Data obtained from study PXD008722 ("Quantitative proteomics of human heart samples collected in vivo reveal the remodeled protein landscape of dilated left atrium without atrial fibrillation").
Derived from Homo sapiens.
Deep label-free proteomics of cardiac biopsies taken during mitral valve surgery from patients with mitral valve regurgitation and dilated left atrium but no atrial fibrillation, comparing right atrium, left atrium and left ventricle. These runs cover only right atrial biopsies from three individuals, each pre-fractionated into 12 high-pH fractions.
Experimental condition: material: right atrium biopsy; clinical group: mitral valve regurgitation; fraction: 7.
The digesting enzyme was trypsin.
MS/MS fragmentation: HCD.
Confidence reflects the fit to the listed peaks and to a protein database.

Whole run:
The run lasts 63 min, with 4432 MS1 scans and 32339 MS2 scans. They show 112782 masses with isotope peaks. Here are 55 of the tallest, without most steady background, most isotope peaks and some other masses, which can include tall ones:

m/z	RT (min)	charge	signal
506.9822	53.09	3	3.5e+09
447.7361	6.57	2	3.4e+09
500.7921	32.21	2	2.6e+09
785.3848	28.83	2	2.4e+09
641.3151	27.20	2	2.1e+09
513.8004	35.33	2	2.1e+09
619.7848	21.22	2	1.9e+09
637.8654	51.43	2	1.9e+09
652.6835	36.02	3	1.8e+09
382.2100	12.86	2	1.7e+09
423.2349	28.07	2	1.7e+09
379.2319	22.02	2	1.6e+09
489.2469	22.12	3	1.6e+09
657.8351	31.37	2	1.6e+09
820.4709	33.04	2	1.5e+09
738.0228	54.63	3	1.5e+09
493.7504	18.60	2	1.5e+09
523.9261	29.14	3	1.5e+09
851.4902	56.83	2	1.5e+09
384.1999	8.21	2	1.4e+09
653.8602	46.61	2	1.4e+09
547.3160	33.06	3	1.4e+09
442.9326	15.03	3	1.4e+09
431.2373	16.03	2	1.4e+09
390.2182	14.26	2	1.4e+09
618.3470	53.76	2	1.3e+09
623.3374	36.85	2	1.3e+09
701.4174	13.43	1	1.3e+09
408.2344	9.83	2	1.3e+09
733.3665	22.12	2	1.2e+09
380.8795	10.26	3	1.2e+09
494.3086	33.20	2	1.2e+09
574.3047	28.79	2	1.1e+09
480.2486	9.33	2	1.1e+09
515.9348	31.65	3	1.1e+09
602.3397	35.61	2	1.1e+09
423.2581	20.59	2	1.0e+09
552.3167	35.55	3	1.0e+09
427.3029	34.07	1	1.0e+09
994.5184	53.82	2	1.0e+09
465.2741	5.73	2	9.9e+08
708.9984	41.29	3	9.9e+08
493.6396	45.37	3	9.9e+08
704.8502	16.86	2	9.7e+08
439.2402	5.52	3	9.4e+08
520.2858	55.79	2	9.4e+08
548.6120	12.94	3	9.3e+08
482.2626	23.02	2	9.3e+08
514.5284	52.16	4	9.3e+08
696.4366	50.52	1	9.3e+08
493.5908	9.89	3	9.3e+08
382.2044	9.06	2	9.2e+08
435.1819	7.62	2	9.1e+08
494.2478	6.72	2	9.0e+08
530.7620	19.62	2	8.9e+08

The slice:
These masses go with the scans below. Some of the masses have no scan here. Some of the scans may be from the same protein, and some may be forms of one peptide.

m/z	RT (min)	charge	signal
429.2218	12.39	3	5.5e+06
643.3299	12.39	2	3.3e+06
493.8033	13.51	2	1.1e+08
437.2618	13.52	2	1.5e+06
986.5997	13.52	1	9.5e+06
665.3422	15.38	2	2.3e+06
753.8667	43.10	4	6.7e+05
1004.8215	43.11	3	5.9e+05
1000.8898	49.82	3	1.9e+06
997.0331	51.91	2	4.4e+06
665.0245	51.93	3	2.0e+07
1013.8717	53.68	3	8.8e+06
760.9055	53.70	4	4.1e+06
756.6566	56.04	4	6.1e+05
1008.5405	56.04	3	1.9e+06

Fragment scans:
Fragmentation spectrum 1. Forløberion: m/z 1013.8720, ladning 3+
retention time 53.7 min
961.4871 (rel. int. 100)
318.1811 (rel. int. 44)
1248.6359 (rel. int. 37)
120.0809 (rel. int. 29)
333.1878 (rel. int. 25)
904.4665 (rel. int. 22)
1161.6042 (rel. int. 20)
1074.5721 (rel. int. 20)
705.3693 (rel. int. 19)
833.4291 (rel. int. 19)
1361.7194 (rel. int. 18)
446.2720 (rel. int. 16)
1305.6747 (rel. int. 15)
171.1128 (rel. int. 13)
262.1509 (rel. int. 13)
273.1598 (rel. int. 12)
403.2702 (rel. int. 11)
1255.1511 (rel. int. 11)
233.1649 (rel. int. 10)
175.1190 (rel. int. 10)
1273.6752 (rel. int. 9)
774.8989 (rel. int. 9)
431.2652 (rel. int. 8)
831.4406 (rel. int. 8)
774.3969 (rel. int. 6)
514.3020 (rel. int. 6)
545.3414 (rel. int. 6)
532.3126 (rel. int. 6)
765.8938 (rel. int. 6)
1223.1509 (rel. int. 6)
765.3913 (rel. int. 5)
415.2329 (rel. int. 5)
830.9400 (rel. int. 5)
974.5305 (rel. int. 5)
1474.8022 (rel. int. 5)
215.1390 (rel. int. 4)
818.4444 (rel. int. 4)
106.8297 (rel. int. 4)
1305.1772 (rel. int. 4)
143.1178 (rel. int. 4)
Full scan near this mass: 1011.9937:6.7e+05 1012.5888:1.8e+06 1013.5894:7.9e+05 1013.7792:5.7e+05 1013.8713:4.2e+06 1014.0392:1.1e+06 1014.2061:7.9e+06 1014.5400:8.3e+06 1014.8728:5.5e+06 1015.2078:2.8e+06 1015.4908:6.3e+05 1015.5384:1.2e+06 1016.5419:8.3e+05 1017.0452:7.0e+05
What each peak is:
175.1190 y1
262.1509 y2
333.1878 y3
446.2720 y4
545.3414 y5
705.3693 y6
833.4291 y7
904.4665 y8
961.4871 y9
1074.5721 y10
1161.6042 y11
1248.6359 y12
1361.7194 y13
1474.8022 y14
1305.1772 y27(2+)
171.1128 b2
318.1811 b3
431.2652 b4
532.3126 b5
974.5305 b11
514.3020 b5-18
774.3969 b17-18(2+)
830.9400 b18-18(2+)
143.1178 a2
403.2702 a4
215.1390 internal-IT
120.0809 imm F
774.8989 b17-18(2+) isotope
831.4406 b18-18(2+) isotope
Peptide matches:
* VAFITGGGTGLGKGM(ox)TTLLSSLGAQC(cam)VIASR	confident
Source protein: 2,4-dienoyl-CoA reductase [(3E)-enoyl-CoA-producing], mitochondrial (DECR1, Q16698)

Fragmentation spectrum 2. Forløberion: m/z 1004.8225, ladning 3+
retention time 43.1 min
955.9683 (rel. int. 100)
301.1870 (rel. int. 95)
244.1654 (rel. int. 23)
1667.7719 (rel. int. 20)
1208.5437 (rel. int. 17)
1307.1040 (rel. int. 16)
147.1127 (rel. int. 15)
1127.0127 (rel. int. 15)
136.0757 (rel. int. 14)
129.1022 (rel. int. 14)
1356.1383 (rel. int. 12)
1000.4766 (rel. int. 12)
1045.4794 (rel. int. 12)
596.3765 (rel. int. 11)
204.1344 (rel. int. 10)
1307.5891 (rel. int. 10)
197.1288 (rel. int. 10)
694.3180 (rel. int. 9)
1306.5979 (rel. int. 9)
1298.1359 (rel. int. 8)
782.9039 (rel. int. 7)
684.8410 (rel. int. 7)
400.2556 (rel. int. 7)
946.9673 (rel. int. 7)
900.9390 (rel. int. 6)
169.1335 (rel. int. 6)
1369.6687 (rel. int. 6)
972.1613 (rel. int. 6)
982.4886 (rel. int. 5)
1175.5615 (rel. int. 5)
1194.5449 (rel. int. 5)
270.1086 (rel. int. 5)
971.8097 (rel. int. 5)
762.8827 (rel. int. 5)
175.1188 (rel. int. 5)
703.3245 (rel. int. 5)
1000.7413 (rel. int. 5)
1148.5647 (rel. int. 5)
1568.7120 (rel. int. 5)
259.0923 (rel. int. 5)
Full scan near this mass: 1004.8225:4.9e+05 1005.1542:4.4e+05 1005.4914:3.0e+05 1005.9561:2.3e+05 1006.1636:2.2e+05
What each peak is:
147.1127 y1
204.1344 y2
301.1870 y3
400.2556 y4
596.3765 y6
684.8410 b13(2+)
762.8827 b15(2+)
900.9390 b17(2+)
1045.4794 b19(2+)
1127.0127 b20(2+)
1208.5437 b21(2+)
1306.5979 b23(2+)
1356.1383 b24(2+)
129.1022 y1-18
1194.5449 y10-17
270.1086 b3-18
169.1335 internal-PV-28
197.1288 internal-PV
259.0923 internal-EE
136.0757 imm Y
1307.1040 b23(2+) isotope
Peptide matches:
* GTEEPVKVREAGDGVFEC(cam)EYYPVVPGK selected as M+1	fairly confident
Source protein: Filamin-C (FLNC, Q14315)

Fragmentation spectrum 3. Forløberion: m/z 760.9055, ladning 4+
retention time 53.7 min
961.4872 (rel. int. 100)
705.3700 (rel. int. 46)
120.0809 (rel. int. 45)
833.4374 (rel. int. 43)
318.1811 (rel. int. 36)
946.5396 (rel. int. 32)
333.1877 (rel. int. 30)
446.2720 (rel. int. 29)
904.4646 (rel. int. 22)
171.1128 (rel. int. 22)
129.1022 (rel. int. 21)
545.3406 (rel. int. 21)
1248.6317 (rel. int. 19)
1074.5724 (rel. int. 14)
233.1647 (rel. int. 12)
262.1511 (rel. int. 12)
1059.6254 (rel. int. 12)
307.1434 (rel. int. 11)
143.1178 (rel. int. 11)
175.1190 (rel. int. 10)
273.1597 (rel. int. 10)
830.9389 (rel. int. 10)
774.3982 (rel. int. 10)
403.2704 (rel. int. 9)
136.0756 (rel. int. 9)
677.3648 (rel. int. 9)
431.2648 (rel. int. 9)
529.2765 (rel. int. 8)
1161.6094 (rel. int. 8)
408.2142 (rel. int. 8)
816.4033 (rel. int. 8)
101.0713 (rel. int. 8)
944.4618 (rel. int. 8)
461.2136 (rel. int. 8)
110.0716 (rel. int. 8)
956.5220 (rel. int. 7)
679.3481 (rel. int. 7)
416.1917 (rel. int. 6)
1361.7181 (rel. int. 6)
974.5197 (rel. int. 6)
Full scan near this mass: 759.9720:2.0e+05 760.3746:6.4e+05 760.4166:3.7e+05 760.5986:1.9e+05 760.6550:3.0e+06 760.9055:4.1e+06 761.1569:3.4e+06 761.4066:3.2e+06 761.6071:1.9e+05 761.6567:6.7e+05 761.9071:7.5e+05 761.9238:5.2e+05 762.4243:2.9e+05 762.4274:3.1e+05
What each peak is:
175.1190 y1
262.1511 y2
333.1877 y3
446.2720 y4
545.3406 y5
705.3700 y6
833.4374 y7
904.4646 y8
961.4872 y9
1074.5724 y10
1161.6094 y11
1248.6317 y12
1361.7181 y13
171.1128 b2
318.1811 b3
431.2648 b4
816.4033 y7-17
408.2142 y7-18(2+)
944.4618 y9-17
529.2765 y10-17(2+)
956.5220 b11-18
774.3982 b17-18(2+)
830.9389 b18-18(2+)
143.1178 a2
403.2704 a4
101.0713 imm Q
120.0809 imm F
Peptide matches:
* VAFITGGGTGLGKGM(ox)TTLLSSLGAQC(cam)VIASR selected as M+1	confident
Source protein: 2,4-dienoyl-CoA reductase [(3E)-enoyl-CoA-producing], mitochondrial (DECR1, Q16698)

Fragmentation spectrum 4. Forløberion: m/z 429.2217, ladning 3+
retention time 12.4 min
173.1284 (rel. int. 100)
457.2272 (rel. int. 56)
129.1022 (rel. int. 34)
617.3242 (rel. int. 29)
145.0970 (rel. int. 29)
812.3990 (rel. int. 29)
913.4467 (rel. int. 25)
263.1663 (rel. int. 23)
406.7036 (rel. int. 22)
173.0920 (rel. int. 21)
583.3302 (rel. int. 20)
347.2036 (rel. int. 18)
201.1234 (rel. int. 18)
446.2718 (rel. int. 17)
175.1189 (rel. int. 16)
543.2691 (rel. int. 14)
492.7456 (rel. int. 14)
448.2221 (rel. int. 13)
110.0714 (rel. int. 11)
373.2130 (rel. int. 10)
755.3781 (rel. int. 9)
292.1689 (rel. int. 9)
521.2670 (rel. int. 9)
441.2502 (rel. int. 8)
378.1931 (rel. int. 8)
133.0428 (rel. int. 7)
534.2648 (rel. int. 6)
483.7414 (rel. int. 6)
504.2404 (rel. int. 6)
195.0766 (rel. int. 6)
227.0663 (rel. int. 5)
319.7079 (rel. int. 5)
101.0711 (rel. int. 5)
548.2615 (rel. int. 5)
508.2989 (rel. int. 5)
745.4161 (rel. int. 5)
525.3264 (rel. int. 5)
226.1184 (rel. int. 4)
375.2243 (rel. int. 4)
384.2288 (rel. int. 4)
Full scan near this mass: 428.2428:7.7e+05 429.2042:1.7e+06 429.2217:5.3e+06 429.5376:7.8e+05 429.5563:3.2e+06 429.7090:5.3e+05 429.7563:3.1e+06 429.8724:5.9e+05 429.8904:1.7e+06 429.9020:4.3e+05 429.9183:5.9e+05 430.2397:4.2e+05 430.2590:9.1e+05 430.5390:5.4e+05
What each peak is:
175.1189 y1
347.2036 y3
446.2718 y4
583.3302 y5
292.1689 y5(2+)
755.3781 y7
378.1931 y7(2+)
812.3990 y8
406.7036 y8(2+)
913.4467 y9
457.2272 y9(2+)
492.7456 y10(2+)
543.2691 y11(2+)
201.1234 b2
448.2221 y9-18(2+)
483.7414 y10-18(2+)
534.2648 y11-18(2+)
173.1284 a2
145.0970 internal-TA-28
173.0920 internal-TA
110.0714 imm H
Peptide matches:
* SLTATGGN(deam)HVTAR	fairly confident
Source protein: Filamin-C (FLNC, Q14315)

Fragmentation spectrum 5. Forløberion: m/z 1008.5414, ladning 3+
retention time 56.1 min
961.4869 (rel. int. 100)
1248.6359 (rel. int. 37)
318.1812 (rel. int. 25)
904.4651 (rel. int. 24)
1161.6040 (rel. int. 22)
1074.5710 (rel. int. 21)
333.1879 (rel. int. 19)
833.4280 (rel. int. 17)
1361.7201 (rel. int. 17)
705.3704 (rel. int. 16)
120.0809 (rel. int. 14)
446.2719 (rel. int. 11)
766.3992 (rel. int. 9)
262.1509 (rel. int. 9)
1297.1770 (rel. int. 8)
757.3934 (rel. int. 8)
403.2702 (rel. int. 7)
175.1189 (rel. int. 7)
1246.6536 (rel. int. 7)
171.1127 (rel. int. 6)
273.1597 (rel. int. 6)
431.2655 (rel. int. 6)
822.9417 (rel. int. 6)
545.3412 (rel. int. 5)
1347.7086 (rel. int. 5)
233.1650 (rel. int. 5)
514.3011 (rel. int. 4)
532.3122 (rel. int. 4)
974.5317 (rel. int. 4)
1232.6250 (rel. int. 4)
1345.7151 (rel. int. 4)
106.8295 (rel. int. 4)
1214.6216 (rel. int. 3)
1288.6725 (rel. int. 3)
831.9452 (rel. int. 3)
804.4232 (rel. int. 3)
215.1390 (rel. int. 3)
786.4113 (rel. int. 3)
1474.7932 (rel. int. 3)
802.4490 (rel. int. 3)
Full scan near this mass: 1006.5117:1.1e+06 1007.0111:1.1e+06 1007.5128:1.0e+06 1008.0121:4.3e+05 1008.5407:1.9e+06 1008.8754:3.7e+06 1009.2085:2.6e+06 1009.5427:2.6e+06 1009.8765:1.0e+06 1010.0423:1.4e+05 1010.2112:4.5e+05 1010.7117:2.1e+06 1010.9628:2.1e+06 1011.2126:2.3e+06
Relative to scan 1, this peptide measures about 15.99 Da lighter. Shared peaks include that scan's y7, y8, y9, y10, y11, y12, y13 and y14. Moved by the same mass, divided by the ion's charge: that scan's y27(2+) to 1297.1770.
What each peak is:
175.1189 y1
262.1509 y2
333.1879 y3
446.2719 y4
545.3412 y5
705.3704 y6
833.4280 y7
904.4651 y8
961.4869 y9
1074.5710 y10
1161.6040 y11
1248.6359 y12
1361.7201 y13
1474.7932 y14
1246.6536 y26(2+)
1297.1770 y27(2+)
171.1127 b2
318.1812 b3
431.2655 b4
532.3122 b5
804.4232 b9
974.5317 b11
1347.7086 b15
831.9452 b18(2+)
1288.6725 y27-17(2+)
514.3011 b5-18
786.4113 b9-18
766.3992 b17-18(2+)
822.9417 b18-18(2+)
403.2702 a4
215.1390 internal-IT
120.0809 imm F
Peptide matches:
* VAFITGGGTGLGKGMTTLLSSLGAQC(cam)VIASR	confident
Source protein: 2,4-dienoyl-CoA reductase [(3E)-enoyl-CoA-producing], mitochondrial (DECR1, Q16698)

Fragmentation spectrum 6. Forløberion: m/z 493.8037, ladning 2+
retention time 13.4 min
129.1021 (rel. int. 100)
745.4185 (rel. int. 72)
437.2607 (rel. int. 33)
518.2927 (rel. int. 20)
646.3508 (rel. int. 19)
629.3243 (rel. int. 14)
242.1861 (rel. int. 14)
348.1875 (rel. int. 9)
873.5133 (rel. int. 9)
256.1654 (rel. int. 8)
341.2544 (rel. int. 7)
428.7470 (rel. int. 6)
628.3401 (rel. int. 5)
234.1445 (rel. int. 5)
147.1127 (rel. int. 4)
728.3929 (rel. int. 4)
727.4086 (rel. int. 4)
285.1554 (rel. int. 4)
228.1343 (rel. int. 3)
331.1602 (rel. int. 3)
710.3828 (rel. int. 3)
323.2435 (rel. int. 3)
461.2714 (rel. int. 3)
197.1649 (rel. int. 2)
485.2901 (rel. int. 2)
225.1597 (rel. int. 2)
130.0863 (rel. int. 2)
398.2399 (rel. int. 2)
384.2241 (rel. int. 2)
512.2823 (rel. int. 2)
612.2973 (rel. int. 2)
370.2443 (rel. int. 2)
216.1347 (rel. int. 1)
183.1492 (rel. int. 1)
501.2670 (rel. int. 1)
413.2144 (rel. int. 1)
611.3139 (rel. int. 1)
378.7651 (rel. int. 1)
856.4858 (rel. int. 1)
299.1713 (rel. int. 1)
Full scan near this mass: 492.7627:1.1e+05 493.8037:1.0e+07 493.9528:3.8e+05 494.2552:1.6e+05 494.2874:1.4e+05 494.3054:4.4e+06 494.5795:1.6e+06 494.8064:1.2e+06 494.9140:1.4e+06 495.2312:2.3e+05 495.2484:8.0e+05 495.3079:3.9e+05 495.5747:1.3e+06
What each peak is:
147.1127 y1
234.1445 y2
348.1875 y3
461.2714 y4
518.2927 y5
646.3508 y6
745.4185 y7
873.5133 y8
437.2607 y8(2+)
242.1861 b2
341.2544 b3
129.1021 y1-18
130.0863 y1-17
216.1347 y2-18
331.1602 y3-17
501.2670 y5-17
628.3401 y6-18
629.3243 y6-17
727.4086 y7-18
728.3929 y7-17
856.4858 y8-17
428.7470 y8-17(2+)
225.1597 b2-17
323.2435 b3-18
485.2901 prec-17(2+)
228.1343 internal-VQ
285.1554 internal-VQG
299.1713 internal-QGL
398.2399 internal-VQGL
413.2144 internal-QGLN
Peptide matches:
* IKVQGLNSK	confident
Source protein: Filamin-C (FLNC, Q14315)

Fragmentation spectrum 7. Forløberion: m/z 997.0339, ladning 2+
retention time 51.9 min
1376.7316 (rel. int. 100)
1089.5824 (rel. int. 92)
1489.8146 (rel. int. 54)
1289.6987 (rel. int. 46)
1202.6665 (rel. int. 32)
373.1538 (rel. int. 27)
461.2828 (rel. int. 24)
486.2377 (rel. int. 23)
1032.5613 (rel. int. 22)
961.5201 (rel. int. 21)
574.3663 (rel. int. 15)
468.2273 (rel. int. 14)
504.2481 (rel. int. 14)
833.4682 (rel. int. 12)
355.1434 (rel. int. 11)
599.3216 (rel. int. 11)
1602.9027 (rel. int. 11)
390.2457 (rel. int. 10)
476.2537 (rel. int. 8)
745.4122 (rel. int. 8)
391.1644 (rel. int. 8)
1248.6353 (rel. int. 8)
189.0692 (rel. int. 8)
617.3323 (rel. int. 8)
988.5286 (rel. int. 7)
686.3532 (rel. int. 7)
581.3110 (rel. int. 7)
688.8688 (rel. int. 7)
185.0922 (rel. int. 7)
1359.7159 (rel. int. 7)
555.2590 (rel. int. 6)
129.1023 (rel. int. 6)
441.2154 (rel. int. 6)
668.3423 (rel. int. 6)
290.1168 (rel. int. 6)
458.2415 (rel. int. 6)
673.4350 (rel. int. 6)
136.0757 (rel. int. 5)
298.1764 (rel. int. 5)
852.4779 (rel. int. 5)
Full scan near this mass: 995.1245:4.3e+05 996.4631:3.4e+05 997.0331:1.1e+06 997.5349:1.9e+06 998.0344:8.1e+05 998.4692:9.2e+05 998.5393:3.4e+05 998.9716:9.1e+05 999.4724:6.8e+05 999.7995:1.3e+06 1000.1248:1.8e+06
What each peak is:
390.2457 y3
461.2828 y4
574.3663 y5
673.4350 y6
833.4682 y7
1032.5613 y9
1089.5824 y10
1202.6665 y11
1289.6987 y12
1376.7316 y13
688.8688 y13(2+)
1489.8146 y14
745.4122 y14(2+)
1602.9027 y15
852.4779 y16(2+)
189.0692 b2
290.1168 b3
391.1644 b4
504.2481 b5
617.3323 b6
129.1023 y1-18
1359.7159 y13-17
373.1538 b4-18
486.2377 b5-18
599.3216 b6-18
686.3532 b7-18
476.2537 a5
Peptide matches:
* GMTTLLSSLGAQC(cam)VIASRK	confident
Source protein: 2,4-dienoyl-CoA reductase [(3E)-enoyl-CoA-producing], mitochondrial (DECR1, Q16698)

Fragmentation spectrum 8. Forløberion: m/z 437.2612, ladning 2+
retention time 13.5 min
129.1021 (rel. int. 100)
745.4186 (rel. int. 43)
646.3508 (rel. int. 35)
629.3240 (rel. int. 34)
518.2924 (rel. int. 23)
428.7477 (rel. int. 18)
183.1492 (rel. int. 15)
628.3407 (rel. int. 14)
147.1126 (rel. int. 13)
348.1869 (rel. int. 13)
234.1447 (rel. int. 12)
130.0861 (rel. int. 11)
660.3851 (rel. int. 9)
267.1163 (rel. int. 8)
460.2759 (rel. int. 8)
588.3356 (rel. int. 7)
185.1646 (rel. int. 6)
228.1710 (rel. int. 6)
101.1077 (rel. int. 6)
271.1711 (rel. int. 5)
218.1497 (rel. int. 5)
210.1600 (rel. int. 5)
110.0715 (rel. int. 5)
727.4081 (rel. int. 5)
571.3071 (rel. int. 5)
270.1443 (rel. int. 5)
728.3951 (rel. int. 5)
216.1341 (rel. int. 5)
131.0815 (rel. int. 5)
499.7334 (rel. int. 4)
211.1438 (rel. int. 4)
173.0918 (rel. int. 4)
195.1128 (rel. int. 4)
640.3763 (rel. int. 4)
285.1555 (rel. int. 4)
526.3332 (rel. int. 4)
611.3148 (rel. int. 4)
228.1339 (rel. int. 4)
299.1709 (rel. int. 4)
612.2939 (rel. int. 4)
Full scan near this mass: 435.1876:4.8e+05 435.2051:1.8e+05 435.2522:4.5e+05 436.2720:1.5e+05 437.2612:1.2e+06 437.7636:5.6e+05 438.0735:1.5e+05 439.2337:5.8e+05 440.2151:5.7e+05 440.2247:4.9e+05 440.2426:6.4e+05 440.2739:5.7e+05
Compared with scan 6, the neutral mass is about 113.09 Da lighter. The two peak together, so the shorter may have broken off the longer in the ion source. Recurring here: scan 6's y1, y2, y3, y5, y6 and y7. Moved by the same mass: scan 6's b3 to 228.1710 (b2 here).
What each peak is:
147.1126 y1
234.1447 y2
348.1869 y3
518.2924 y5
646.3508 y6
745.4186 y7
228.1710 b2
526.3332 b5
640.3763 b6
727.4081 b7
129.1021 y1-18
130.0861 y1-17
216.1341 y2-18
628.3407 y6-18
629.3240 y6-17
728.3951 y7-17
210.1600 b2-18
211.1438 b2-17
101.1077 a1
428.7477 prec-17(2+)
228.1339 internal-VQ
285.1555 internal-VQG
299.1709 internal-QGL
Peptide matches:
* KVQGLNSK	confident
Source protein: Filamin-C (FLNC, Q14315)

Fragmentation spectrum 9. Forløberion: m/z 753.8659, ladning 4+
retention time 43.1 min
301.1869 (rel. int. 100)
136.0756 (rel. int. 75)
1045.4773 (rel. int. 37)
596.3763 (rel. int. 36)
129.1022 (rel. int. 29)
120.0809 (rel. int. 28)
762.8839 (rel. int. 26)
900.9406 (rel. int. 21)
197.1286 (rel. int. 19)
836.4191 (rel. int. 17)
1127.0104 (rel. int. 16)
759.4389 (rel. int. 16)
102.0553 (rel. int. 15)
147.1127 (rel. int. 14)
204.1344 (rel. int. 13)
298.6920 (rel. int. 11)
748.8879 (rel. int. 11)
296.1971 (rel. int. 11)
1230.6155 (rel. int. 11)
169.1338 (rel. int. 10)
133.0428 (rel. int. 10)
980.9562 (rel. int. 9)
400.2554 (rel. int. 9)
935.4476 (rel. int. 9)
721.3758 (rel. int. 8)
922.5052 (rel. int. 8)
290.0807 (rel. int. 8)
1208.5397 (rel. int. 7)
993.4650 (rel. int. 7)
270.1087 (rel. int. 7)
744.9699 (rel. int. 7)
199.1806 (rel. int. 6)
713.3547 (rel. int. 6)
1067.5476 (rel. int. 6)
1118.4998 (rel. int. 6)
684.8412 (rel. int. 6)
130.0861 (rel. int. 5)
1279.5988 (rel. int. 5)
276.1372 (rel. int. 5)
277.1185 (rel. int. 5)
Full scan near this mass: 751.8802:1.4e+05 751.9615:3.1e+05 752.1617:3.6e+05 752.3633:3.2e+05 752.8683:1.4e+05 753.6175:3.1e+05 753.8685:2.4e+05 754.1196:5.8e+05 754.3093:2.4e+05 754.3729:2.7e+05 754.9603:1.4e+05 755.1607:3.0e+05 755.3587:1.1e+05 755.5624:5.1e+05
What each peak is:
147.1127 y1
204.1344 y2
301.1869 y3
400.2554 y4
596.3763 y6
298.6920 y6(2+)
759.4389 y7
922.5052 y8
684.8412 b13(2+)
713.3547 b14(2+)
762.8839 b15(2+)
836.4191 b16(2+)
900.9406 b17(2+)
980.9562 b18(2+)
1045.4773 b19(2+)
1127.0104 b20(2+)
1208.5397 b21(2+)
129.1022 y1-18
130.0861 y1-17
270.1087 b3-18
1118.4998 b20-17(2+)
169.1338 internal-PV-28
197.1286 internal-PV
277.1185 internal-FE
290.0807 internal-EC(cam)
296.1971 internal-PVV
102.0553 imm E
120.0809 imm F
133.0428 imm C(cam)
136.0756 imm Y
Peptide matches:
* GTEEPVKVREAGDGVFEC(cam)EYYPVVPGK selected as M+1	confident
Source protein: Filamin-C (FLNC, Q14315)

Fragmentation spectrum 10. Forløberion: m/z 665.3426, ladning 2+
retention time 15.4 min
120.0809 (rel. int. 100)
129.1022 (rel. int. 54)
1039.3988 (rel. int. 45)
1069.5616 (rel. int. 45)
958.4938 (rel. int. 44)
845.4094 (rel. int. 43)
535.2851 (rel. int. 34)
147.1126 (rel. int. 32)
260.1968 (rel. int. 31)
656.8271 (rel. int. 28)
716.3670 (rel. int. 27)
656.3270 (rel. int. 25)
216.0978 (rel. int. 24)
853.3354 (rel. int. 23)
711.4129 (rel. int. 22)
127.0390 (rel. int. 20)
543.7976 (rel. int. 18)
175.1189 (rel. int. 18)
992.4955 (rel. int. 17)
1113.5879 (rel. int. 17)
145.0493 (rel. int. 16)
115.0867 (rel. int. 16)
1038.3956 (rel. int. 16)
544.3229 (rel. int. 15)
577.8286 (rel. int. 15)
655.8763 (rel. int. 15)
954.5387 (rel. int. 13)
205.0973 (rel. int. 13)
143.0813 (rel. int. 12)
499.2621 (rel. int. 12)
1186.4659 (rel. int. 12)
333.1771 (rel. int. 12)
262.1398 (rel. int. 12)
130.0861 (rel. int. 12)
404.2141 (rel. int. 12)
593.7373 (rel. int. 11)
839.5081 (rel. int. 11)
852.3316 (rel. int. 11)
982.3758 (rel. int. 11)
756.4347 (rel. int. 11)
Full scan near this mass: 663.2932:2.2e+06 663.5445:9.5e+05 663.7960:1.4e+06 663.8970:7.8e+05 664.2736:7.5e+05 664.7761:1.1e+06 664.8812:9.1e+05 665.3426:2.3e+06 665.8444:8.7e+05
What each peak is:
175.1189 y1
544.3229 y5
716.3670 y7
845.4094 y8
958.4938 y9
543.7976 y10(2+)
1069.5616 y10-17
535.2851 y10-17(2+)
216.0978 a2
656.8271 prec-17(2+)
Peptide matches:
* NEKLEGDAALNR	confident
Source protein: Protein SGT1 homolog (SUGT1, Q9Y2Z0)
Looks chimeric with: VRQDLVKDDIK [z=2] - y1 147.1126, y2 260.1968, b4 499.2621, b6 711.4129, b7 839.5081, b8 954.5387

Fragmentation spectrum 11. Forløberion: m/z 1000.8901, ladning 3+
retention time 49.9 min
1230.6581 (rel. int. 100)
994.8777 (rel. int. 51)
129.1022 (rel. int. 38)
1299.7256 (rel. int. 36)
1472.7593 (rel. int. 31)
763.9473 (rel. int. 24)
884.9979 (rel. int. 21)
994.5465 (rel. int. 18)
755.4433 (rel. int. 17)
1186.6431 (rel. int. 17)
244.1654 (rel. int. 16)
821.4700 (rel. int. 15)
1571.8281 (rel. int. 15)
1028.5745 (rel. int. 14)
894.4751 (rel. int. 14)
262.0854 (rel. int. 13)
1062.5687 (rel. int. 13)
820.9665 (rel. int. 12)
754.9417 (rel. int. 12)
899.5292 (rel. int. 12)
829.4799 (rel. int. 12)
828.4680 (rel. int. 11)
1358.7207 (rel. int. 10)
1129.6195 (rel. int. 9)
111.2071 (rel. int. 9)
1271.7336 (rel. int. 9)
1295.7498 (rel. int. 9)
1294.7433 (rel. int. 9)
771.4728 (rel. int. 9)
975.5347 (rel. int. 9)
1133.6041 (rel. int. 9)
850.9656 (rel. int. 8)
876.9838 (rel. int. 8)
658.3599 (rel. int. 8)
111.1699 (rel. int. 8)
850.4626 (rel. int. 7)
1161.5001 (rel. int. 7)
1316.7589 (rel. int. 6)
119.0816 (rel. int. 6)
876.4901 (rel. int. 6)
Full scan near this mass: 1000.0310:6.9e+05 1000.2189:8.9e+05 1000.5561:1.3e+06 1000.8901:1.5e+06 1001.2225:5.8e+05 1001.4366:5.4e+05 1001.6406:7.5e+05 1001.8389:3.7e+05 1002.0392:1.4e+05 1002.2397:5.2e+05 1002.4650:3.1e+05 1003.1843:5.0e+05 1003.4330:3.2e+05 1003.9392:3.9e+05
What each peak is:
658.3599 y6
828.4680 y8
975.5347 y9
1062.5687 y10
1133.6041 y11
1230.6581 y12
1358.7207 y13
1472.7593 y14
1571.8281 y15
850.4626 y16(2+)
771.4728 b7
899.5292 b8
1028.5745 b9
1129.6195 b10
1186.6431 b11
1299.7256 b12
763.9473 b14(2+)
820.9665 b15(2+)
884.9979 b16(2+)
754.9417 b14-18(2+)
876.4901 b16-17(2+)
1271.7336 a12
994.5465 prec-17(3+)
755.4433 b14-18(2+) isotope
821.4700 b15(2+) isotope
850.9656 y16(2+) isotope
876.9838 b16-17(2+) isotope
994.8777 prec-17(3+) isotope
Peptide matches:
* RLTVTSLQETGLKVNQPASFAVQLNGAR selected as M+2	confident
Source protein: Filamin-C (FLNC, Q14315)

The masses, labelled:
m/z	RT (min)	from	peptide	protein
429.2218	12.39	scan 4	SLTATGGN(deam)HVTAR	FLNC
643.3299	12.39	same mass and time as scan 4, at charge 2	SLTATGGN(deam)HVTAR	FLNC
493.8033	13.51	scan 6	IKVQGLNSK	FLNC
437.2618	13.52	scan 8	KVQGLNSK	FLNC
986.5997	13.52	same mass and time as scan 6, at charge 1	IKVQGLNSK	FLNC
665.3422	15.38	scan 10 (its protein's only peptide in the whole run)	NEKLEGDAALNR	SUGT1 (rests on one peptide)
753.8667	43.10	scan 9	GTEEPVKVREAGDGVFEC(cam)EYYPVVPGK selected as M+1	FLNC
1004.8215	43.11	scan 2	GTEEPVKVREAGDGVFEC(cam)EYYPVVPGK selected as M+1	FLNC
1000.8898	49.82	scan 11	RLTVTSLQETGLKVNQPASFAVQLNGAR selected as M+2	FLNC
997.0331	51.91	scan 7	GMTTLLSSLGAQC(cam)VIASRK	DECR1
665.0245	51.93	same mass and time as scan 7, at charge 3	GMTTLLSSLGAQC(cam)VIASRK	DECR1
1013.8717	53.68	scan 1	VAFITGGGTGLGKGM(ox)TTLLSSLGAQC(cam)VIASR	DECR1
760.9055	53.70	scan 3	VAFITGGGTGLGKGM(ox)TTLLSSLGAQC(cam)VIASR selected as M+1	DECR1
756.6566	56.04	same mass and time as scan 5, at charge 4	VAFITGGGTGLGKGMTTLLSSLGAQC(cam)VIASR	DECR1
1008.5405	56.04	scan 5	VAFITGGGTGLGKGMTTLLSSLGAQC(cam)VIASR	DECR1

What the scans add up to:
- Scans 1, 3, 5 and 7: 2 peptides of 2,4-dienoyl-CoA reductase [(3E)-enoyl-CoA-producing], mitochondrial (DECR1, Q16698). These scans cover residues 61-92 of its 335 residues.
- Scans 2, 4, 6, 8, 9 and 11: 5 peptides of Filamin-C (FLNC, Q14315). These scans cover residues 518-544, 969-977, 1279-1291 and 2410-2437 of its 2725 residues.